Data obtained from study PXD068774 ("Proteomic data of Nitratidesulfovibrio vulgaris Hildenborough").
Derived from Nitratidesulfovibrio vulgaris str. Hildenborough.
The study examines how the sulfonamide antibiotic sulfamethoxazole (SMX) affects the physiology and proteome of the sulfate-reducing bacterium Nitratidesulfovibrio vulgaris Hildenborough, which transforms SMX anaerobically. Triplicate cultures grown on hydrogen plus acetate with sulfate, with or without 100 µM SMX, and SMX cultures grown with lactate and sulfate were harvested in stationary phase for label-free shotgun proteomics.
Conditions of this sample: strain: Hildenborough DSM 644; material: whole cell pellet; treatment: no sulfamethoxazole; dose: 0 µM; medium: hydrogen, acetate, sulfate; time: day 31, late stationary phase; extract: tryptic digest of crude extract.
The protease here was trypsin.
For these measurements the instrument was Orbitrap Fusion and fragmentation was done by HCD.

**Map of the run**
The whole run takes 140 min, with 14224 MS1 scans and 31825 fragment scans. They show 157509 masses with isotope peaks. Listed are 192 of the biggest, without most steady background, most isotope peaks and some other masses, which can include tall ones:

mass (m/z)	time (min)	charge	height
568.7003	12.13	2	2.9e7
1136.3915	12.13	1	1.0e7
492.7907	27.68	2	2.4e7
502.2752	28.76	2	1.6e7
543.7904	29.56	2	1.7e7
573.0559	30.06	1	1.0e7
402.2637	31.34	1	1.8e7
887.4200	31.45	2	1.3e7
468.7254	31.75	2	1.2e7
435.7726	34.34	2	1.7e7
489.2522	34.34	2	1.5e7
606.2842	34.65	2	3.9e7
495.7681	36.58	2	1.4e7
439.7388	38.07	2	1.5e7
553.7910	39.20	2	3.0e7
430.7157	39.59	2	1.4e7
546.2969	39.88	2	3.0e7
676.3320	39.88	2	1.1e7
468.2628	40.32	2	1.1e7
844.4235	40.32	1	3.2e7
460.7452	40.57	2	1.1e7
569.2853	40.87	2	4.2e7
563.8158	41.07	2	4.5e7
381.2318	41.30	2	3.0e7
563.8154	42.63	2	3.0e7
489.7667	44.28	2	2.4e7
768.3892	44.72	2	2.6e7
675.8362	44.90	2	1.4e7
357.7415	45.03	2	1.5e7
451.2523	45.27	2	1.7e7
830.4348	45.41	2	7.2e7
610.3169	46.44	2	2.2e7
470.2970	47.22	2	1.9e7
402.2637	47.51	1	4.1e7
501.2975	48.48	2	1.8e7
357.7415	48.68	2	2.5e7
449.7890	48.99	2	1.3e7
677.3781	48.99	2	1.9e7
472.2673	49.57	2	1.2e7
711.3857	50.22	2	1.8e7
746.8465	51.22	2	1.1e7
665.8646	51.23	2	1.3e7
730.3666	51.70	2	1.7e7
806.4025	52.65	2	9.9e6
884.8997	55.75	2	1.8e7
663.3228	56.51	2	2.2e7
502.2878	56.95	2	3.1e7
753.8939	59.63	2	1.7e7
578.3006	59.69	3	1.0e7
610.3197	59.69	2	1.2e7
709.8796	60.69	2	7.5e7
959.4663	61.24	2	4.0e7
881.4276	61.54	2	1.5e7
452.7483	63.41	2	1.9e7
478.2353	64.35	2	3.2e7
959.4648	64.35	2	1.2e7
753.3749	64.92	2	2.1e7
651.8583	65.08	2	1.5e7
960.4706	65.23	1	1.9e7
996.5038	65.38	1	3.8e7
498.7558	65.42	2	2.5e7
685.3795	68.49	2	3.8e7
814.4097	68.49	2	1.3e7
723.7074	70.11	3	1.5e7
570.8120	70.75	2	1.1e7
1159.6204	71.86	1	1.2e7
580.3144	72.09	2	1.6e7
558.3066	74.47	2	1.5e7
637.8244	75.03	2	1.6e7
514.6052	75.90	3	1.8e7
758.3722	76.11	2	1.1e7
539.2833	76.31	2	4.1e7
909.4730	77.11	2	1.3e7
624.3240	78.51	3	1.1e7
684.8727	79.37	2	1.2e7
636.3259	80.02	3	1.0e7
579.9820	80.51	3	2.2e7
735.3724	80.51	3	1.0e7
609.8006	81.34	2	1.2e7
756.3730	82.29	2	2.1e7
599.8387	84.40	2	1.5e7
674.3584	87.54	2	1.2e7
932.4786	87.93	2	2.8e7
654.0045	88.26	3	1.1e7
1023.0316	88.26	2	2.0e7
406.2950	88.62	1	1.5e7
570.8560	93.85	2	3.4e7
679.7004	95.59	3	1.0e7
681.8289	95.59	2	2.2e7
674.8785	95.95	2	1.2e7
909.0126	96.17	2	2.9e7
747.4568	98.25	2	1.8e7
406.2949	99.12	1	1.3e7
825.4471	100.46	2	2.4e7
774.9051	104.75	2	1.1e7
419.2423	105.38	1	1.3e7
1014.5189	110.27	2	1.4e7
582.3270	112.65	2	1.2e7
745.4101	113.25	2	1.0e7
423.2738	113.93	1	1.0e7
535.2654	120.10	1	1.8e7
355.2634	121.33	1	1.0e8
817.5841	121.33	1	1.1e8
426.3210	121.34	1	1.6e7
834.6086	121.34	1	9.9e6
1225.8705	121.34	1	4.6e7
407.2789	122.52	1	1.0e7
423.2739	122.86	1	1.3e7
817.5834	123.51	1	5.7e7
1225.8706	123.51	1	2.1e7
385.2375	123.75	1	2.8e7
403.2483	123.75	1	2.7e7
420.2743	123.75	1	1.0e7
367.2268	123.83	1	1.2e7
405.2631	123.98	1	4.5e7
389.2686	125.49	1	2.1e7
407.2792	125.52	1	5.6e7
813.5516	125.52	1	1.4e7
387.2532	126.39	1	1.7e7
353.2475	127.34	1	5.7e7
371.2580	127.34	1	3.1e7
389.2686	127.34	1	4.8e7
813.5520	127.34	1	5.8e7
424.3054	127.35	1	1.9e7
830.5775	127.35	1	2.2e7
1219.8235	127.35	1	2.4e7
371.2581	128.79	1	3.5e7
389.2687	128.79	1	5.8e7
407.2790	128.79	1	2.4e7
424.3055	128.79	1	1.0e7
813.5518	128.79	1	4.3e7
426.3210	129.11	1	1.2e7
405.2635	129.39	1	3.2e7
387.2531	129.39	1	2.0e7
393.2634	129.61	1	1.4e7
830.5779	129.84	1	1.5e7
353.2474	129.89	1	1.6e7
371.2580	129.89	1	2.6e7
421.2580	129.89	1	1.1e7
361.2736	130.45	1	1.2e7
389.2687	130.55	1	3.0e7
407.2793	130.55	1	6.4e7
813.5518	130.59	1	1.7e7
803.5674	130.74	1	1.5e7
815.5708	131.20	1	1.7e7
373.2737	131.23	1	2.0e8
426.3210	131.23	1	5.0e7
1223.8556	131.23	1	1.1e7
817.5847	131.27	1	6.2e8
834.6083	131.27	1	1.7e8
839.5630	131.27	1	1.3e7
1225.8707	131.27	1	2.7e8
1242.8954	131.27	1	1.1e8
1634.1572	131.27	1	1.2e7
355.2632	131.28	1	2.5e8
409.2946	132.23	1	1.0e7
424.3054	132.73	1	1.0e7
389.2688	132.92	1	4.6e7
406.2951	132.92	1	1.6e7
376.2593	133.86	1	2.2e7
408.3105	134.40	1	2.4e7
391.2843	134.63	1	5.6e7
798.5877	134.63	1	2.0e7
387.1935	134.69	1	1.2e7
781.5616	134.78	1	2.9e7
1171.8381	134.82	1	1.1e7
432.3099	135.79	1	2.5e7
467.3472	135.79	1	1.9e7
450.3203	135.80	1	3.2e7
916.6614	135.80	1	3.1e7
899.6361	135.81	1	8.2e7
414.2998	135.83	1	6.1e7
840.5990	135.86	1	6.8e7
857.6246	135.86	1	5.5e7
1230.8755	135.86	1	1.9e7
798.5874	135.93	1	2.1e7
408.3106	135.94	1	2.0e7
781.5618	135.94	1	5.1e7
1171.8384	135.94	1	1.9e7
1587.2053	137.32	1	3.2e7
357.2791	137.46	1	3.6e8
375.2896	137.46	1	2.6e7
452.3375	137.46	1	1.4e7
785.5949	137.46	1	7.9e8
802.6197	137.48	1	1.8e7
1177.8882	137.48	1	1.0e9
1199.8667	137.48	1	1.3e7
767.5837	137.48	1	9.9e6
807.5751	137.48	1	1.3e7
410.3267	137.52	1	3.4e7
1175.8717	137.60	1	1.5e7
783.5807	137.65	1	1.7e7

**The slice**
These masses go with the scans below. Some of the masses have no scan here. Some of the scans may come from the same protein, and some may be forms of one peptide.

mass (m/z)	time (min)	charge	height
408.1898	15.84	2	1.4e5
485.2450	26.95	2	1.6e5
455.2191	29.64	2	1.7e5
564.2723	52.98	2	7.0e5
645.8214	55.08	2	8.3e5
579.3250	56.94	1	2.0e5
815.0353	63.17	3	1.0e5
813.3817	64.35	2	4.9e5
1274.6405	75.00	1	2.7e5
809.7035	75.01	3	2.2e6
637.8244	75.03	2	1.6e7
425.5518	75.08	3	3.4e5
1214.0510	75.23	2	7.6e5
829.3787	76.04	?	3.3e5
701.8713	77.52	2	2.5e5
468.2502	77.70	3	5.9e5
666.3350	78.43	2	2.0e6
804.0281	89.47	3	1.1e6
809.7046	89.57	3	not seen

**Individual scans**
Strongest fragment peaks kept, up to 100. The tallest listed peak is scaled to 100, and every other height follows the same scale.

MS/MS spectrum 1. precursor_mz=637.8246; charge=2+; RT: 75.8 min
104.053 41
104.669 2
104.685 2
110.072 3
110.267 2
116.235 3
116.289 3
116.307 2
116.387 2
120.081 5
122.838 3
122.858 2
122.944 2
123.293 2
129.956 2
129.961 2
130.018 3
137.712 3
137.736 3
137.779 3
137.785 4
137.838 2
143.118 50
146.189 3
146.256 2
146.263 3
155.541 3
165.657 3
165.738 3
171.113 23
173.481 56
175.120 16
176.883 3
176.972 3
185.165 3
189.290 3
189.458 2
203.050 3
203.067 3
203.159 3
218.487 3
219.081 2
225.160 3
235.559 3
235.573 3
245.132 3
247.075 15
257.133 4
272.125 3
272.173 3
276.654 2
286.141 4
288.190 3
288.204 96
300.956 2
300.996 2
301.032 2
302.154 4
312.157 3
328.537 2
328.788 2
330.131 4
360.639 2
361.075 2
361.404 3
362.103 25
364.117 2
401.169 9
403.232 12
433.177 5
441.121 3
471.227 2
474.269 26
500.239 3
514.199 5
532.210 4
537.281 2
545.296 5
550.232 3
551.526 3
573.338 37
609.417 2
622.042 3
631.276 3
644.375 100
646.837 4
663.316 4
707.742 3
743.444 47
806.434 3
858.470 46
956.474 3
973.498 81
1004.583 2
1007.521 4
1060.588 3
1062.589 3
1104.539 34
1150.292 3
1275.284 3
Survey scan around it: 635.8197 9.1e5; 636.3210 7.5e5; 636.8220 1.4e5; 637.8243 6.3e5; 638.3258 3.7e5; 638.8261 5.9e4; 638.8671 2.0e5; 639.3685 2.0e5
Match: GLMDDVAVADIR (0.99)
Fragment assignments:
m/z 104.053: M immonium
m/z 143.118: a2
m/z 171.113: b2
m/z 175.120: y1
m/z 219.081: MD-CO internal
m/z 245.132: LM internal
m/z 247.075: MD internal
m/z 286.141: DVA internal
m/z 288.204: y2
m/z 302.154: b3
m/z 330.131: DDV internal
m/z 362.103: MDD internal
m/z 401.169: DDVA internal
m/z 403.232: y3
m/z 474.269: y4
m/z 514.199: b5-H2O
m/z 532.210: b5
m/z 573.338: y5
m/z 631.276: b6
m/z 644.375: y6
m/z 743.444: y7
m/z 858.470: y8
m/z 956.474: y9-NH3
m/z 973.498: y9
m/z 1104.539: y10

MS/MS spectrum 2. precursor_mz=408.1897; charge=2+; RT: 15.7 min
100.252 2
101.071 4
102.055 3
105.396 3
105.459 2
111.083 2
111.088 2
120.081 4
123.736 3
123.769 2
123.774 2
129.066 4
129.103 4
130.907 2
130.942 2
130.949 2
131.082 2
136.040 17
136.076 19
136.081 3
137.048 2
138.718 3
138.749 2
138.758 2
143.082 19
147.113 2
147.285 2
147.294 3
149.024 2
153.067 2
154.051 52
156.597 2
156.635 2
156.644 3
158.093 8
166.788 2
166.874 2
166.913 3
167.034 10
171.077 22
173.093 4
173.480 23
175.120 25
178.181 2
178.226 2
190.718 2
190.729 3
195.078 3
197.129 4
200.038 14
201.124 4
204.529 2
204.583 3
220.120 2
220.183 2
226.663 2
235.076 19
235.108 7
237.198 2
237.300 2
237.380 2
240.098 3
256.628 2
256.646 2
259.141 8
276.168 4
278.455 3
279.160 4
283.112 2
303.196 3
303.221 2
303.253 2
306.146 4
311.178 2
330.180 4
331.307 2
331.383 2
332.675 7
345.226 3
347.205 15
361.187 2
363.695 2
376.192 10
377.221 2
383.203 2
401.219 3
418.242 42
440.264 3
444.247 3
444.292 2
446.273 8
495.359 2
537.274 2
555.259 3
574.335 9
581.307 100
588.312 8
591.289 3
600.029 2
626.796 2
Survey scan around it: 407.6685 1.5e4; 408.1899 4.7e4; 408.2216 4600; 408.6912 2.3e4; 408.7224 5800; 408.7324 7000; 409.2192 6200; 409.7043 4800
Match: SM[Oxidation]YAATR (0.99)
Fragment assignments:
m/z 136.076: Y immonium
m/z 158.093: y1-NH3
m/z 171.077: b2-CH4SO
m/z 175.120: y1
m/z 235.076: b2
m/z 259.141: y2-NH3
m/z 276.168: y2
m/z 306.146: YAA internal
m/z 330.180: y3-NH3
m/z 347.205: y3
m/z 376.192: precursor-CH4SO^2
m/z 401.219: y4-NH3
m/z 418.242: y4
m/z 581.307: y5

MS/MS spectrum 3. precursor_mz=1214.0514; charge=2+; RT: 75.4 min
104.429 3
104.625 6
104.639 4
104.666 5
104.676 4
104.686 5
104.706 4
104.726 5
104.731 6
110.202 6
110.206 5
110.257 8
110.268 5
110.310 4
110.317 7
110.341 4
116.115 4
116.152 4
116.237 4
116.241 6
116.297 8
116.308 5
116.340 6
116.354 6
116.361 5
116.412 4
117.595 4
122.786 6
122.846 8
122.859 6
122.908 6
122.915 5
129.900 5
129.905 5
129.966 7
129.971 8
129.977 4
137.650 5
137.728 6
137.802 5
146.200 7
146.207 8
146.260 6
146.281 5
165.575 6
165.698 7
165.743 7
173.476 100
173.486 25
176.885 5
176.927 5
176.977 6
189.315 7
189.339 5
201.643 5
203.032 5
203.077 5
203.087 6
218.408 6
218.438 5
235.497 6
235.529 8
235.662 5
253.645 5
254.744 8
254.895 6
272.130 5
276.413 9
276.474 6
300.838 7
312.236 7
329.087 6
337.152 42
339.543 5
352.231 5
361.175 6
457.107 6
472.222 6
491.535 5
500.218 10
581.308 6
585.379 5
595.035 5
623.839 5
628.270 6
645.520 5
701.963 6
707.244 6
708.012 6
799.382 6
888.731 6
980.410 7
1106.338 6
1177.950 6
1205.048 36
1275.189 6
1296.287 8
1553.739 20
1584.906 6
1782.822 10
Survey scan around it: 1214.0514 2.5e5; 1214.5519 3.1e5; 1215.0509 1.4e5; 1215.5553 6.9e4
Match: QPQYEPMPTEEQVASMYAATR (0.60)
Fragment assignments:
m/z 337.152: b3-NH3
m/z 500.218: b4-NH3
m/z 581.308: y5
m/z 628.270: b5-H2O
m/z 799.382: y7
m/z 1205.048: precursor-H2O^2
m/z 1553.739: y14

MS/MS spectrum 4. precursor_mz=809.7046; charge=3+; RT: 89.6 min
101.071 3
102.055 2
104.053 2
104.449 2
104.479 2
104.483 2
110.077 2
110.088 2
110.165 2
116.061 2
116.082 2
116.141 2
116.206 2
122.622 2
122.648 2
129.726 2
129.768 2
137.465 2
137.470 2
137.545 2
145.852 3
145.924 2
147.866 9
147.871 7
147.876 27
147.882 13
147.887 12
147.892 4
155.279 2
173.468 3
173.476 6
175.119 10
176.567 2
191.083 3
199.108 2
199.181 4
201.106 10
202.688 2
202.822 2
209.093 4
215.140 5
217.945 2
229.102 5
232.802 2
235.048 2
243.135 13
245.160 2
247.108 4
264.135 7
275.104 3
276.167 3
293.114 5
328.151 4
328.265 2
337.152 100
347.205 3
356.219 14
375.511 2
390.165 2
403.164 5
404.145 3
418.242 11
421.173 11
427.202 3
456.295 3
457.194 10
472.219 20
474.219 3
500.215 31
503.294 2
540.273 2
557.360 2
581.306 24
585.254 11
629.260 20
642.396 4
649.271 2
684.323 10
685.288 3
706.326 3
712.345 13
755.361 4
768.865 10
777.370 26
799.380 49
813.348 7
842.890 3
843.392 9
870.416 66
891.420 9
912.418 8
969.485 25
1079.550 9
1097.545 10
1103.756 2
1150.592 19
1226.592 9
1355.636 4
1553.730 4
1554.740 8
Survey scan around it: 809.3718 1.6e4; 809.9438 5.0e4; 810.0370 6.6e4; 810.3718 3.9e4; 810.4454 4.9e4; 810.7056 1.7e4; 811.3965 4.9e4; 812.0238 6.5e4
Relative to scan 2, this peptide measures about 1611.73 Da heavier. The peaks in common include that scan's y1, y2, y3, y4 and y5.
Match: QPQYEPMPTEEQVASMYAATR (0.99)
Fragment assignments:
m/z 101.071: a1
m/z 102.055: E immonium
m/z 104.053: M immonium
m/z 175.119: y1
m/z 199.108: PT internal
m/z 201.106: PM-CO internal
m/z 209.093: b2-NH3
m/z 229.102: PM internal
m/z 275.104: YE-H2O internal
m/z 276.167: y2
m/z 293.114: YE internal
m/z 328.151: PTE internal
m/z 337.152: b3-NH3
m/z 347.205: y3
m/z 390.165: YEP internal
m/z 403.164: QYE-H2O internal
m/z 418.242: y4
m/z 421.173: QYE internal
m/z 427.202: y8-NH3^2
m/z 457.194: PTEE internal
m/z 500.215: b4-NH3
m/z 540.273: y10-H2O^2
m/z 581.306: y5
m/z 585.254: PTEEQ internal
m/z 629.260: b5-NH3
m/z 684.323: PTEEQV internal
m/z 685.288: PMPTEE internal
m/z 712.345: y6
m/z 777.370: y14^2
m/z 799.380: y7
m/z 842.890: y15^2
m/z 870.416: y8
m/z 891.420: y16^2
m/z 969.485: y9
m/z 1097.545: y10
m/z 1226.592: y11
m/z 1355.636: y12
m/z 1553.730: y14
Apparently also in the isolation window: LELIASENFVSAAVR (2+), giving b2 243.135, b3 356.219, y5 503.294, y10 1079.550, y11 1150.592

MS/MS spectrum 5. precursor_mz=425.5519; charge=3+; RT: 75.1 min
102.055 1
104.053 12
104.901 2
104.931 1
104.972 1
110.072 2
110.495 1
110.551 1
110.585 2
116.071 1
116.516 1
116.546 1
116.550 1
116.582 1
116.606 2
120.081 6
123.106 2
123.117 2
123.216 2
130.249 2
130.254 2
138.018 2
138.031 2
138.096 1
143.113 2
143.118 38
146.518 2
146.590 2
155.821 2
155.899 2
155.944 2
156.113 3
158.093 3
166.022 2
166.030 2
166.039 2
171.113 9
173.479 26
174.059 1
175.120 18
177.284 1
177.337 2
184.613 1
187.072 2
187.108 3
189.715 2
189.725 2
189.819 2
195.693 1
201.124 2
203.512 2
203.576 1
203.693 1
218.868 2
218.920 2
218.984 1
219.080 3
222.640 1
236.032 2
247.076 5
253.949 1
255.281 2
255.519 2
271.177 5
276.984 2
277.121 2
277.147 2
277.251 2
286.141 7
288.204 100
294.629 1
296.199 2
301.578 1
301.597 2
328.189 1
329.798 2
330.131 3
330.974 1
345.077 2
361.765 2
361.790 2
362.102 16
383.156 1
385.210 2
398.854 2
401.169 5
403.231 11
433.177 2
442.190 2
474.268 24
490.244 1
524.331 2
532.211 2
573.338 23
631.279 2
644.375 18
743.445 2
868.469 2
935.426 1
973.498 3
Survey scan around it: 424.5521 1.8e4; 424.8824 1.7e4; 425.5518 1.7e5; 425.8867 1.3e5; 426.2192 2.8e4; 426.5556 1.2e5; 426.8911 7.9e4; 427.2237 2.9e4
Same neutral mass as scan 1, at another charge. The peaks in common include that scan's y1, y2, y3, y4, y5, y6, y7 and y9.
Match: GLMDDVAVADIR (0.99)
Fragment assignments:
m/z 104.053: M immonium
m/z 143.118: a2
m/z 158.093: y1-NH3
m/z 171.113: b2
m/z 175.120: y1
m/z 187.072: AD internal
m/z 219.080: MD-CO internal
m/z 247.076: MD internal
m/z 271.177: y2-NH3
m/z 286.141: DVA internal
m/z 288.204: y2
m/z 330.131: DDV internal
m/z 362.102: MDD internal
m/z 385.210: DVAV internal
m/z 401.169: DDVA internal
m/z 403.231: y3
m/z 474.268: y4
m/z 532.211: b5
m/z 573.338: y5
m/z 631.279: b6
m/z 644.375: y6
m/z 743.445: y7
m/z 973.498: y9

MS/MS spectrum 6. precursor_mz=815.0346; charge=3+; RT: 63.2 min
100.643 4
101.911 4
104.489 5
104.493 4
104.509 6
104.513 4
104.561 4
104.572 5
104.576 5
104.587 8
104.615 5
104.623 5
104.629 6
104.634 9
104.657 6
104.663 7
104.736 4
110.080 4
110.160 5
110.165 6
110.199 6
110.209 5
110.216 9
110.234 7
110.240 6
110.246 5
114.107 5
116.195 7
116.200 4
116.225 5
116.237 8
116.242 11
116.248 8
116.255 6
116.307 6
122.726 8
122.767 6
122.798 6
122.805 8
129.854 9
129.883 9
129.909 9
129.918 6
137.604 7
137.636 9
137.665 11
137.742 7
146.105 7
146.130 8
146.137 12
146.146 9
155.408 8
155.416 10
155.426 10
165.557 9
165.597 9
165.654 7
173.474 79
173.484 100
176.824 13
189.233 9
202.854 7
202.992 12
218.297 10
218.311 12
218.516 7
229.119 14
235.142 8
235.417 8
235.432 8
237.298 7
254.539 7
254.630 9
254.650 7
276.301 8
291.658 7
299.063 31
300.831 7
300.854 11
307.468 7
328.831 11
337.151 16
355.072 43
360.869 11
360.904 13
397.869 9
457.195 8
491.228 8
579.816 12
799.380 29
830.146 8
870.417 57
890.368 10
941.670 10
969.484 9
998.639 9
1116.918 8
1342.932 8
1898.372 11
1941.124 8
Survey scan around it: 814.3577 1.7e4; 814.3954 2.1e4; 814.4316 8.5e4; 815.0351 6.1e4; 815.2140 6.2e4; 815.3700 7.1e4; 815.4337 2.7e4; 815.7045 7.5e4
Against scan 4, this peptide measures about 15.99 Da heavier. Shared peaks include scan 4's y7, y8 and y9.
Match: QPQYEPM[Oxidation]PTEEQVASMYAATR (0.60)
Fragment assignments:
m/z 337.151: b3-NH3
m/z 799.380: y7
m/z 870.417: y8
m/z 890.368: b7
m/z 969.484: y9

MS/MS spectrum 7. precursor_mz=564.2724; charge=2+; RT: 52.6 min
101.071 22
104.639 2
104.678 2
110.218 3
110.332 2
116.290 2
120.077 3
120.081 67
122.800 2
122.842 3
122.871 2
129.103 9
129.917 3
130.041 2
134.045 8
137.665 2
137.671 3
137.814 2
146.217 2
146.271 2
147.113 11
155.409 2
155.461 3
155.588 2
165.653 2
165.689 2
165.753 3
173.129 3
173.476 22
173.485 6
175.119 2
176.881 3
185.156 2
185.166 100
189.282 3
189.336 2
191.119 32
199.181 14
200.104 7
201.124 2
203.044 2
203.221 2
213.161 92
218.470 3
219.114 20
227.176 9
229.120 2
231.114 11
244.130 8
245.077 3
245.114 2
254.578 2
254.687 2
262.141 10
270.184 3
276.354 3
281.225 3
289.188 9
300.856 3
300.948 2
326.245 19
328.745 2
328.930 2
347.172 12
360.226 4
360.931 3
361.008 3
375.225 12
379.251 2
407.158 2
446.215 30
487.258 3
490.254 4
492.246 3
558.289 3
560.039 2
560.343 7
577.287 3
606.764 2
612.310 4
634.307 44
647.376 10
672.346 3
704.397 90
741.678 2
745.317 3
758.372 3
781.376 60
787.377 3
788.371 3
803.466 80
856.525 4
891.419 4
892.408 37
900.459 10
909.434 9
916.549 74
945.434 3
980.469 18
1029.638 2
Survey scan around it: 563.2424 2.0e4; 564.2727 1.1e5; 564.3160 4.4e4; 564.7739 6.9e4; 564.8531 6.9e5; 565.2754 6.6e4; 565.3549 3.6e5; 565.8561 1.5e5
Match: FAQFGSDLDK (0.99)
Fragment assignments:
m/z 101.071: Q immonium
m/z 120.081: F immonium
m/z 129.103: y1-H2O
m/z 147.113: y1
m/z 191.119: a2
m/z 219.114: b2
m/z 244.130: y2-H2O
m/z 245.114: y2-NH3
m/z 262.141: y2
m/z 347.172: b3
m/z 375.225: y3
m/z 407.158: FGSD internal
m/z 446.215: y8-H2O^2
m/z 490.254: y4
m/z 577.287: y5
m/z 634.307: y6
m/z 781.376: y7
m/z 891.419: y8-H2O
m/z 892.408: y8-NH3
m/z 909.434: y8
m/z 980.469: y9

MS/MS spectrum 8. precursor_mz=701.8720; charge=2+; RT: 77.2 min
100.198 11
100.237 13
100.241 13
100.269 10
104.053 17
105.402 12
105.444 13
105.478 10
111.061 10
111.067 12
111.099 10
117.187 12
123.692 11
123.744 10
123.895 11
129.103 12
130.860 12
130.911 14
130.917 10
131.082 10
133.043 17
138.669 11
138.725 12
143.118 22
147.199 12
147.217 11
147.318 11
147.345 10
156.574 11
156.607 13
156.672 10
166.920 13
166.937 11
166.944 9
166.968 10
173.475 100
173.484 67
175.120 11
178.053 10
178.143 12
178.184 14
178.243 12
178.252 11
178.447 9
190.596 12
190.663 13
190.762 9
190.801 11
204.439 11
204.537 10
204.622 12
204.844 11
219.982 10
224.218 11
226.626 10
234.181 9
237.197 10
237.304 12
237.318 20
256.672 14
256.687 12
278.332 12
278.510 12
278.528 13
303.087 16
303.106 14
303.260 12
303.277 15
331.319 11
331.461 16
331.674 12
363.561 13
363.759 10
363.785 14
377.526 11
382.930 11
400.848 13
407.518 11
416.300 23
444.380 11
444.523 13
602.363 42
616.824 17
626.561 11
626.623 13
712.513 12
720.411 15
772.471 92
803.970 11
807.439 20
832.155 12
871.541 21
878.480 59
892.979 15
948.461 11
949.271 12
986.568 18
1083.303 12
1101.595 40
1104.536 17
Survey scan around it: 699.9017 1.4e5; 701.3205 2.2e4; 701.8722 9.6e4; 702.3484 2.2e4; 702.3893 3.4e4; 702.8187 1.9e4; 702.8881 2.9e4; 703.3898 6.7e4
Compared with scan 1, this peptide measures about 128.09 Da heavier. Moved by the same mass: that scan's y2 to 416.300 (y3 here), y4 to 602.363 (y5 here), y6 to 772.471 (y7 here), y7 to 871.541 (y8 here), y8 to 986.568 (y9 here).
Match: GLMDDVAVADIRK (0.99)
Fragment assignments:
m/z 104.053: M immonium
m/z 129.103: y1-H2O
m/z 143.118: a2
m/z 416.300: y3
m/z 602.363: y5
m/z 616.824: y11^2
m/z 772.471: y7
m/z 871.541: y8
m/z 986.568: y9
m/z 1101.595: y10

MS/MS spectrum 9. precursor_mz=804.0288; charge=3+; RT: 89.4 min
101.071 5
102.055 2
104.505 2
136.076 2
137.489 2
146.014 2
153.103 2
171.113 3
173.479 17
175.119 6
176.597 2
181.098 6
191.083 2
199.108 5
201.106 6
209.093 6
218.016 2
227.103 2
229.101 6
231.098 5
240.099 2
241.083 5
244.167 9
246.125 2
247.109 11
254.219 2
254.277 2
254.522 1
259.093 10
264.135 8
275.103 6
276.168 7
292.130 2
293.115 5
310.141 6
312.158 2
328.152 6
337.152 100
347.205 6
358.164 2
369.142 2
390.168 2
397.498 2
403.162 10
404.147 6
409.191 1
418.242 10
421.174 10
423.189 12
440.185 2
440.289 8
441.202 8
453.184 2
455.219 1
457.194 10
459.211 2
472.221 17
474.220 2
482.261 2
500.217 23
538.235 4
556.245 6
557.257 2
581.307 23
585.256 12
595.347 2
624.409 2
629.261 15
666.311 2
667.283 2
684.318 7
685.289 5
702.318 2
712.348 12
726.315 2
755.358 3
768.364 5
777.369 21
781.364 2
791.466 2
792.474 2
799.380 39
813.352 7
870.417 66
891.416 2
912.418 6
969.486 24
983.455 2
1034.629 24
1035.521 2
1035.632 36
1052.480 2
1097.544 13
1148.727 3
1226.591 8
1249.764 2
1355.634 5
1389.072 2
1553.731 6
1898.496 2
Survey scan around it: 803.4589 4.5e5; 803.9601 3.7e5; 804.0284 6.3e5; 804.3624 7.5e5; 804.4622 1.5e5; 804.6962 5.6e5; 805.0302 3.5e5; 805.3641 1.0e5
Compared with scan 4, the neutral mass is about 17.03 Da lighter. Recurring here: that scan's y8, y9, y10, y11, y12, y14, y14^2 and y16^2.
Match: [Gln->pyro-Glu]-QPQYEPMPTEEQVASMYAATR (0.99)
Fragment assignments:
m/z 101.071: Q immonium
m/z 102.055: E immonium
m/z 136.076: Y immonium
m/z 171.113: VA internal
m/z 175.119: y1
m/z 181.098: a2
m/z 191.083: b2-H2O
m/z 199.108: PT internal
m/z 201.106: PM-CO internal
m/z 209.093: b2
m/z 227.103: EP internal
m/z 229.101: PM internal
m/z 231.098: TE internal
m/z 264.135: QY-CO internal
m/z 275.103: YE-H2O internal
m/z 276.168: y2
m/z 292.130: QY internal
m/z 293.115: YE internal
m/z 310.141: PTE-H2O internal
m/z 328.152: PTE internal
m/z 337.152: b3
m/z 347.205: y3
m/z 390.168: YEP internal
m/z 403.162: QYE-H2O internal
m/z 418.242: y4
m/z 421.174: QYE internal
m/z 453.184: ASMY internal
m/z 457.194: PTEE internal
m/z 472.221: a4
m/z 500.217: b4
m/z 556.245: PMPTE internal
m/z 581.307: y5
m/z 585.256: PTEEQ internal
m/z 629.261: b5
m/z 684.318: PTEEQV internal
m/z 685.289: PMPTEE internal
m/z 712.348: y6
m/z 726.315: b6
m/z 768.364: y14-H2O^2
m/z 777.369: y14^2
m/z 781.364: y7-H2O
m/z 799.380: y7
m/z 870.417: y8
m/z 891.416: y16^2
m/z 969.486: y9
m/z 1097.544: y10
m/z 1226.591: y11
m/z 1355.634: y12
m/z 1553.731: y14
Apparently also in the isolation window: EEVTLPELAALPVPK (2+), giving y2 244.167, b2 259.093, b3 358.164, y4 440.289, b4 459.211, y6 624.409, y10 1034.629

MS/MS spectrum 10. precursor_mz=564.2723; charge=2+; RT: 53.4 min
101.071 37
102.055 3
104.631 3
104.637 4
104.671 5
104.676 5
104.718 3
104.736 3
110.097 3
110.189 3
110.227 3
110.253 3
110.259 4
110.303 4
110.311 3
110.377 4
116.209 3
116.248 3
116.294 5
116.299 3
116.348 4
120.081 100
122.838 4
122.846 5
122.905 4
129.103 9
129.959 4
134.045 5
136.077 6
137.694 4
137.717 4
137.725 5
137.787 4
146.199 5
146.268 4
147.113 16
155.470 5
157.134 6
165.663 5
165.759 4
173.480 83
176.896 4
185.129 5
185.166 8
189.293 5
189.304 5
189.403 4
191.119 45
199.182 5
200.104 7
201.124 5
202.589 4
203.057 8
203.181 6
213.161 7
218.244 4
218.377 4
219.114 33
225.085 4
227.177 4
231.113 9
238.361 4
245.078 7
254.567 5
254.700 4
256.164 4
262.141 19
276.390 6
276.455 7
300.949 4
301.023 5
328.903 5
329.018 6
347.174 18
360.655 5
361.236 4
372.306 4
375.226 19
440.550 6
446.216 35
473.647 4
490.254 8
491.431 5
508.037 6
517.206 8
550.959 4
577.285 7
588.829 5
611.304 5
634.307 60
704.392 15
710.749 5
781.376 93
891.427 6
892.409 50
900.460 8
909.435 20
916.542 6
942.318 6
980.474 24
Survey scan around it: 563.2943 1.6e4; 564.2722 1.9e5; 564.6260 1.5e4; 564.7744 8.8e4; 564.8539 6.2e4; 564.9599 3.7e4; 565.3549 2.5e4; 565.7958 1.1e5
The same precursor as scan 7. Shared peaks include scan 7's y2, y3, y4, y5, y6, y7, y8 and y9.
Match: FAQFGSDLDK (0.99)
Fragment assignments:
m/z 101.071: Q immonium
m/z 120.081: F immonium
m/z 129.103: y1-H2O
m/z 147.113: y1
m/z 191.119: a2
m/z 200.104: AQ internal
m/z 219.114: b2
m/z 262.141: y2
m/z 347.174: b3
m/z 375.226: y3
m/z 446.216: y8-H2O^2
m/z 490.254: y4
m/z 577.285: y5
m/z 634.307: y6
m/z 781.376: y7
m/z 891.427: y8-H2O
m/z 892.409: y8-NH3
m/z 909.435: y8
m/z 980.474: y9

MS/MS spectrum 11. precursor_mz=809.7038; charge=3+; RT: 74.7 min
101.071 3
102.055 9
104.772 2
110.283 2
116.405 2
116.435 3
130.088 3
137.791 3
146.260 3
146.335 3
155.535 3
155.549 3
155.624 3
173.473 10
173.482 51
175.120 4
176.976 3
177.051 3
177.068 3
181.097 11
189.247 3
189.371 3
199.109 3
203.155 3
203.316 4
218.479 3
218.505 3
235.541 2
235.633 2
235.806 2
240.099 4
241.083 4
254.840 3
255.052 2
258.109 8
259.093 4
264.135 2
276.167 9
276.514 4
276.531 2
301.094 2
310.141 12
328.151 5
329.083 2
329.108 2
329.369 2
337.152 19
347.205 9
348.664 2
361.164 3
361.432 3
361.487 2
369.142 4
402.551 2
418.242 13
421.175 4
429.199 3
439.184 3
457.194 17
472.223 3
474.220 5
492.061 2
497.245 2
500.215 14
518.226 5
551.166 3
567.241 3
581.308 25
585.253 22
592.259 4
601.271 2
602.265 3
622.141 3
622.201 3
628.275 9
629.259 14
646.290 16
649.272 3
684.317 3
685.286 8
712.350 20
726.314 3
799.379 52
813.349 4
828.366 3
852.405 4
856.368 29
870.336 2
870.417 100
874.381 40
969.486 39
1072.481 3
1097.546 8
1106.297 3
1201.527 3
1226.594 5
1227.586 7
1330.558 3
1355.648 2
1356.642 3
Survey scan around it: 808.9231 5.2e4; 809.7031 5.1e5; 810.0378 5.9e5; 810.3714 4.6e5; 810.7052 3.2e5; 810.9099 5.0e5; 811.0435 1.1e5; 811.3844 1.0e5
Same precursor as scan 4, but 15 min earlier. Recurring here: that scan's y4, y5, y6, y7, y8, y9, y10 and y11.
Match: QPQYEPMPTEEQVASMYAATR (0.99)
Fragment assignments:
m/z 101.071: a1
m/z 102.055: E immonium
m/z 175.120: y1
m/z 181.097: PT-H2O internal
m/z 199.109: PT internal
m/z 240.099: EQ-H2O internal
m/z 241.083: EE-H2O internal
m/z 258.109: EQ internal
m/z 259.093: EE internal
m/z 276.167: y2
m/z 310.141: PTE-H2O internal
m/z 328.151: PTE internal
m/z 337.152: b3-NH3
m/z 347.205: y3
m/z 418.242: y4
m/z 421.175: QYE internal
m/z 457.194: PTEE internal
m/z 500.215: b4-NH3
m/z 518.226: PQYE internal
m/z 581.308: y5
m/z 585.253: PTEEQ internal
m/z 628.275: b5-H2O
m/z 629.259: b5-NH3
m/z 646.290: b5
m/z 685.286: PMPTEE internal
m/z 712.350: y6
m/z 726.314: b6-NH3
m/z 799.379: y7
m/z 852.405: y8-H2O
m/z 856.368: b7-H2O
m/z 870.417: y8
m/z 874.381: b7
m/z 969.486: y9
m/z 1072.481: b9
m/z 1097.546: y10
m/z 1201.527: b10
m/z 1226.594: y11
m/z 1330.558: b11

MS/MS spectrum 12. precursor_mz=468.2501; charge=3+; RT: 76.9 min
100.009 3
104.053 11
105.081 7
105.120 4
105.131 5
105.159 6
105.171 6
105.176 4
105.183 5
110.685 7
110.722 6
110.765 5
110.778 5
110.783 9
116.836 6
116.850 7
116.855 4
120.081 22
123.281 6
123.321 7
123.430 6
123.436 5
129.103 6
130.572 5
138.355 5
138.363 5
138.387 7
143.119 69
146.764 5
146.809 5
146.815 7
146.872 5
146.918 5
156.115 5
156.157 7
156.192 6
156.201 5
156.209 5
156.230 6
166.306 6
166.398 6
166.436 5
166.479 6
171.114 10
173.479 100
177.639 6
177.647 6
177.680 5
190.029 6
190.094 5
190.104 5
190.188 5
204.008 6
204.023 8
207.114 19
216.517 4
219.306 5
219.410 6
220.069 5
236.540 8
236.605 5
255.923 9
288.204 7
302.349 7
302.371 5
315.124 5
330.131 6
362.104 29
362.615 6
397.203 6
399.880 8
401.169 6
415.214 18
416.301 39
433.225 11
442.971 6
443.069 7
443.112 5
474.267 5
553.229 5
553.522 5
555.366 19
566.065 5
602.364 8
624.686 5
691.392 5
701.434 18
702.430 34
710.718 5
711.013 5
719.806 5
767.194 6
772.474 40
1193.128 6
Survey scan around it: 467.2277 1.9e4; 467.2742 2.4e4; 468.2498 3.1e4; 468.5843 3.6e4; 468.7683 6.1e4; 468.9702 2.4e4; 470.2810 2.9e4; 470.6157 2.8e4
Same neutral mass as scan 8, in a different charge state and at about the same time. The peaks in common include scan 8's y3, y5 and y7.
Match: GLMDDVAVADIRK (0.90)
Fragment assignments:
m/z 104.053: M immonium
m/z 129.103: y1-H2O
m/z 143.119: a2
m/z 171.114: b2
m/z 330.131: DDV internal
m/z 362.104: MDD internal
m/z 401.169: DDVA internal
m/z 416.301: y3
m/z 602.364: y5
m/z 701.434: y6
m/z 772.474: y7

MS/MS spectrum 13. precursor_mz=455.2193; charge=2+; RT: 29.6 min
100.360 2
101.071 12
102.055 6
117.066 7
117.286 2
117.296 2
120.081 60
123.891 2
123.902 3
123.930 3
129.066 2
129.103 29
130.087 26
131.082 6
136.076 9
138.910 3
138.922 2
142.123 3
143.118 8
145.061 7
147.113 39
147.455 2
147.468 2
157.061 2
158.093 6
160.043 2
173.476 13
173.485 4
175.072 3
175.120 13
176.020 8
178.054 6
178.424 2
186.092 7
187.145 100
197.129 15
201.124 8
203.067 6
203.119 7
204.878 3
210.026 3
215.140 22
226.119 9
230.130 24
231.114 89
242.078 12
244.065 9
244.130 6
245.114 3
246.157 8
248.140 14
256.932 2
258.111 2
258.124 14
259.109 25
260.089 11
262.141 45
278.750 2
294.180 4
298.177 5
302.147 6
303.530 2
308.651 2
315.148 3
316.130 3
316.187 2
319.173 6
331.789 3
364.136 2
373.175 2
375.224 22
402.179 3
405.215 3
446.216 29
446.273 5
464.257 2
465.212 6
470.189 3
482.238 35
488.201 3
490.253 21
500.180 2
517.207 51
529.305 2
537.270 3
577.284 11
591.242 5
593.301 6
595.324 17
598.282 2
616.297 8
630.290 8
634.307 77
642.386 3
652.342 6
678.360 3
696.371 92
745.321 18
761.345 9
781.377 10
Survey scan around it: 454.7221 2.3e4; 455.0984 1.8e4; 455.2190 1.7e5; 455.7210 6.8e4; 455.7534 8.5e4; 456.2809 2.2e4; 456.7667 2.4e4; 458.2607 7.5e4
Relative to scan 10, this peptide measures about 218.11 Da lighter. The peaks in common include that scan's y1, y2, y3, y4, y5, y6 and y7.
Match: QFGSDLDK (0.99)
Fragment assignments:
m/z 101.071: a1
m/z 117.066: GS-CO internal
m/z 120.081: F immonium
m/z 129.103: y1-H2O
m/z 130.087: y1-NH3
m/z 145.061: GS internal
m/z 147.113: y1
m/z 175.072: SD-CO internal
m/z 203.067: SD internal
m/z 242.078: GSD-H2O internal
m/z 244.130: y2-H2O
m/z 245.114: y2-NH3
m/z 248.140: a2
m/z 258.124: b2-H2O
m/z 259.109: b2-NH3
m/z 260.089: GSD internal
m/z 262.141: y2
m/z 308.651: y6-H2O^2
m/z 315.148: b3-H2O
m/z 316.130: b3-NH3
m/z 373.175: GSDL internal
m/z 375.224: y3
m/z 402.179: b4-H2O
m/z 446.216: precursor-H2O^2
m/z 490.253: y4
m/z 517.207: b5-H2O
m/z 577.284: y5
m/z 616.297: y6-H2O
m/z 630.290: b6-H2O
m/z 634.307: y6
m/z 745.321: b7-H2O
m/z 781.377: y7

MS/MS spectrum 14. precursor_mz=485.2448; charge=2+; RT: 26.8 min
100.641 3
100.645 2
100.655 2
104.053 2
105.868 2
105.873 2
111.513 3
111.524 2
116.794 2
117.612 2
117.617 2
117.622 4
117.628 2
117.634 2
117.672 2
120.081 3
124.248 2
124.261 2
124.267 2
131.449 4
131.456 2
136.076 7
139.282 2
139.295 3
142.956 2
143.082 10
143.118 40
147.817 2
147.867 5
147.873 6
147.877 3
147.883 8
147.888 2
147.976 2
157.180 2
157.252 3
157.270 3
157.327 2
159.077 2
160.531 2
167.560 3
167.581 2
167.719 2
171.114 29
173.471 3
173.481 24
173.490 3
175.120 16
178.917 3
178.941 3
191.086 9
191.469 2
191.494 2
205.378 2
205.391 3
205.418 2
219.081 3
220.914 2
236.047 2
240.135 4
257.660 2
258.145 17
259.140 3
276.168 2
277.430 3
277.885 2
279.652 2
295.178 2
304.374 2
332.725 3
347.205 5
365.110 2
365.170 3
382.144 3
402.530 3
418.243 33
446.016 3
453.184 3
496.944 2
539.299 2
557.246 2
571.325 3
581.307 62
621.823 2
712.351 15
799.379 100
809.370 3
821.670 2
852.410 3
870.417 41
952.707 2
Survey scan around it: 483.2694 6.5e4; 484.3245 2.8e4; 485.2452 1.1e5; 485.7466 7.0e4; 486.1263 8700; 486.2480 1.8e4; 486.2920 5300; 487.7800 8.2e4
Against scan 11, this peptide measures about 1457.61 Da lighter. The peaks in common include that scan's y1, y2, y3, y4, y5, y6, y7 and y8.
Match: VASMYAATR (0.99)
Fragment assignments:
m/z 104.053: M immonium
m/z 136.076: Y immonium
m/z 143.082: AA internal
m/z 143.118: a2
m/z 159.077: AS internal
m/z 171.114: b2
m/z 175.120: y1
m/z 191.086: SM-CO internal
m/z 219.081: SM internal
m/z 240.135: b3-H2O
m/z 258.145: b3
m/z 259.140: y2-NH3
m/z 276.168: y2
m/z 347.205: y3
m/z 382.144: SMY internal
m/z 418.243: y4
m/z 453.184: ASMY internal
m/z 581.307: y5
m/z 712.351: y6
m/z 799.379: y7
m/z 852.410: y8-H2O
m/z 870.417: y8

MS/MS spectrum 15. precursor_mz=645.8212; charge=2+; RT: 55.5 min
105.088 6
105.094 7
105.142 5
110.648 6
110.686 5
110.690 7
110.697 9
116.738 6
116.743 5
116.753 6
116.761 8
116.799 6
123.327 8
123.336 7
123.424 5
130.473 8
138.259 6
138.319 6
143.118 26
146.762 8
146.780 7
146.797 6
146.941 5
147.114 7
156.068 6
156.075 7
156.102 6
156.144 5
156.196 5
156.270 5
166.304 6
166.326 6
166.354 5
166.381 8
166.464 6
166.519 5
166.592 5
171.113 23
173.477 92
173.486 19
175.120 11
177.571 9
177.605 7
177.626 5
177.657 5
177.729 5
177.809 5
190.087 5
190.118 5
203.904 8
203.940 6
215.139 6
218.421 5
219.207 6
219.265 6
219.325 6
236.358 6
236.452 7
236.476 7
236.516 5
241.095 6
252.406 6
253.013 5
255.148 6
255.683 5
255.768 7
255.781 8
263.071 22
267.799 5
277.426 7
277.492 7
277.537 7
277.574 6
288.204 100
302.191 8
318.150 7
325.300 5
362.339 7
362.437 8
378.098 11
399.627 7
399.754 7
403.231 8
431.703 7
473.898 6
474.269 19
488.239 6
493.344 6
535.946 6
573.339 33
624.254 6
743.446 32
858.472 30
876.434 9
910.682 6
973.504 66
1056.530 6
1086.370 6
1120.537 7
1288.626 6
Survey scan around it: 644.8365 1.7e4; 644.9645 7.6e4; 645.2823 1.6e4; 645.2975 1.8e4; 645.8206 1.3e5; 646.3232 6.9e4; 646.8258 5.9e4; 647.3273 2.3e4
Against scan 1, this peptide measures about 15.99 Da heavier. Shared peaks include that scan's y1, y2, y3, y4, y5, y7, y8 and y9. Shifted by that mass: scan 1's b3 to 318.150, y10 to 1120.537.
Match: GLM[Oxidation]DDVAVADIR (0.99)
Fragment assignments:
m/z 143.118: a2
m/z 171.113: b2
m/z 175.120: y1
m/z 288.204: y2
m/z 318.150: b3
m/z 378.098: M[Oxidation]DD internal
m/z 403.231: y3
m/z 474.269: y4
m/z 573.339: y5
m/z 743.446: y7
m/z 858.472: y8
m/z 973.504: y9
m/z 1120.537: y10

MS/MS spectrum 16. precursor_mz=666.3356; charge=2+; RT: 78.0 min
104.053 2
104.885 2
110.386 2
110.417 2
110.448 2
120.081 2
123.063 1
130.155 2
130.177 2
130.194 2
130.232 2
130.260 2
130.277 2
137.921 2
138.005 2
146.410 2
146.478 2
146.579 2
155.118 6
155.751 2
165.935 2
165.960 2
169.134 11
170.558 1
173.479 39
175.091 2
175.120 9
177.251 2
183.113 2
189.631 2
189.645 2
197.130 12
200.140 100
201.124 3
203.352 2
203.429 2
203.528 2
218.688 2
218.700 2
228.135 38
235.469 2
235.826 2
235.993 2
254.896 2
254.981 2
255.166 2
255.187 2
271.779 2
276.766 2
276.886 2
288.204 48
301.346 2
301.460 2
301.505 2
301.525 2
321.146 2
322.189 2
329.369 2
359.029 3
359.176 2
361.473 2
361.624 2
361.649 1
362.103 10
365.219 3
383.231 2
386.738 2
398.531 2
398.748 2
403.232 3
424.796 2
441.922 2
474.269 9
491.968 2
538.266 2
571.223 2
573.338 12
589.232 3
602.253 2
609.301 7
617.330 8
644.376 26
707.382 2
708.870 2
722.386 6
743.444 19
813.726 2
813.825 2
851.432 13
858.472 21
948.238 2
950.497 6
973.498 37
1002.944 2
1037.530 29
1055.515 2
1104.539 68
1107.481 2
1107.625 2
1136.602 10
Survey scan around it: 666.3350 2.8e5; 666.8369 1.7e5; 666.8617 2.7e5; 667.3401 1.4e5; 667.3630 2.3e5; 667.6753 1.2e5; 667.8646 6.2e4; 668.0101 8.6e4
Compared with scan 1, the neutral mass is about 57.02 Da heavier. Shared peaks include that scan's y3, y4, y5, y6, y7, y8, y9 and y10. Moved by the same mass: scan 1's b2 to 228.135, b3 to 359.176, b5 to 589.232.
Match: [Carbamidomethyl]-GLMDDVAVADIR (0.60)
Fragment assignments:
m/z 104.053: M immonium
m/z 175.120: y1
m/z 200.140: a2
m/z 228.135: b2
m/z 288.204: y2
m/z 359.176: b3
m/z 362.103: MDD internal
m/z 403.232: y3
m/z 474.269: y4
m/z 571.223: b5-H2O
m/z 573.338: y5
m/z 589.232: b5
m/z 644.376: y6
m/z 743.444: y7
m/z 858.472: y8
m/z 973.498: y9
m/z 1104.539: y10

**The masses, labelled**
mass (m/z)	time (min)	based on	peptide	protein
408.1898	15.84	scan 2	SM[Oxidation]YAATR	atpA
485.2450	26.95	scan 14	VASMYAATR	atpA
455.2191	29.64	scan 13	QFGSDLDK	atpA
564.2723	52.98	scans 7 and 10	FAQFGSDLDK	atpA
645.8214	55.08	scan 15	GLM[Oxidation]DDVAVADIR	atpA
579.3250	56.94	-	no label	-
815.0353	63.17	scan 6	QPQYEPM[Oxidation]PTEEQVASMYAATR (uncertain)	atpA, if the peptide is right
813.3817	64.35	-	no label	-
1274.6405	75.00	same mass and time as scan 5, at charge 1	GLMDDVAVADIR	atpA
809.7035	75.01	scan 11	QPQYEPMPTEEQVASMYAATR	atpA
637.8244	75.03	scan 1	GLMDDVAVADIR	atpA
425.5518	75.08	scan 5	GLMDDVAVADIR	atpA
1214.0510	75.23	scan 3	QPQYEPMPTEEQVASMYAATR (uncertain)	atpA, if the peptide is right
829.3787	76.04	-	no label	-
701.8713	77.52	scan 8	GLMDDVAVADIRK	atpA
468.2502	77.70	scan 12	GLMDDVAVADIRK	atpA
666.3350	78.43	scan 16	[Carbamidomethyl]-GLMDDVAVADIR (uncertain)	atpA, if the peptide is right
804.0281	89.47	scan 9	[Gln->pyro-Glu]-QPQYEPMPTEEQVASMYAATR	atpA
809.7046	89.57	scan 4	QPQYEPMPTEEQVASMYAATR	atpA

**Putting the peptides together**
- Scans 1, 2, 4, 5, 7, 8, 9, 10, 11, 12, 13, 14 and 15: 7 peptides of ATP synthase subunit alpha (atpA, Q72E02). These scans cover residues 395-404 and 422-455 of its 502 residues. Scans 3, 6 and 16 may belong here too.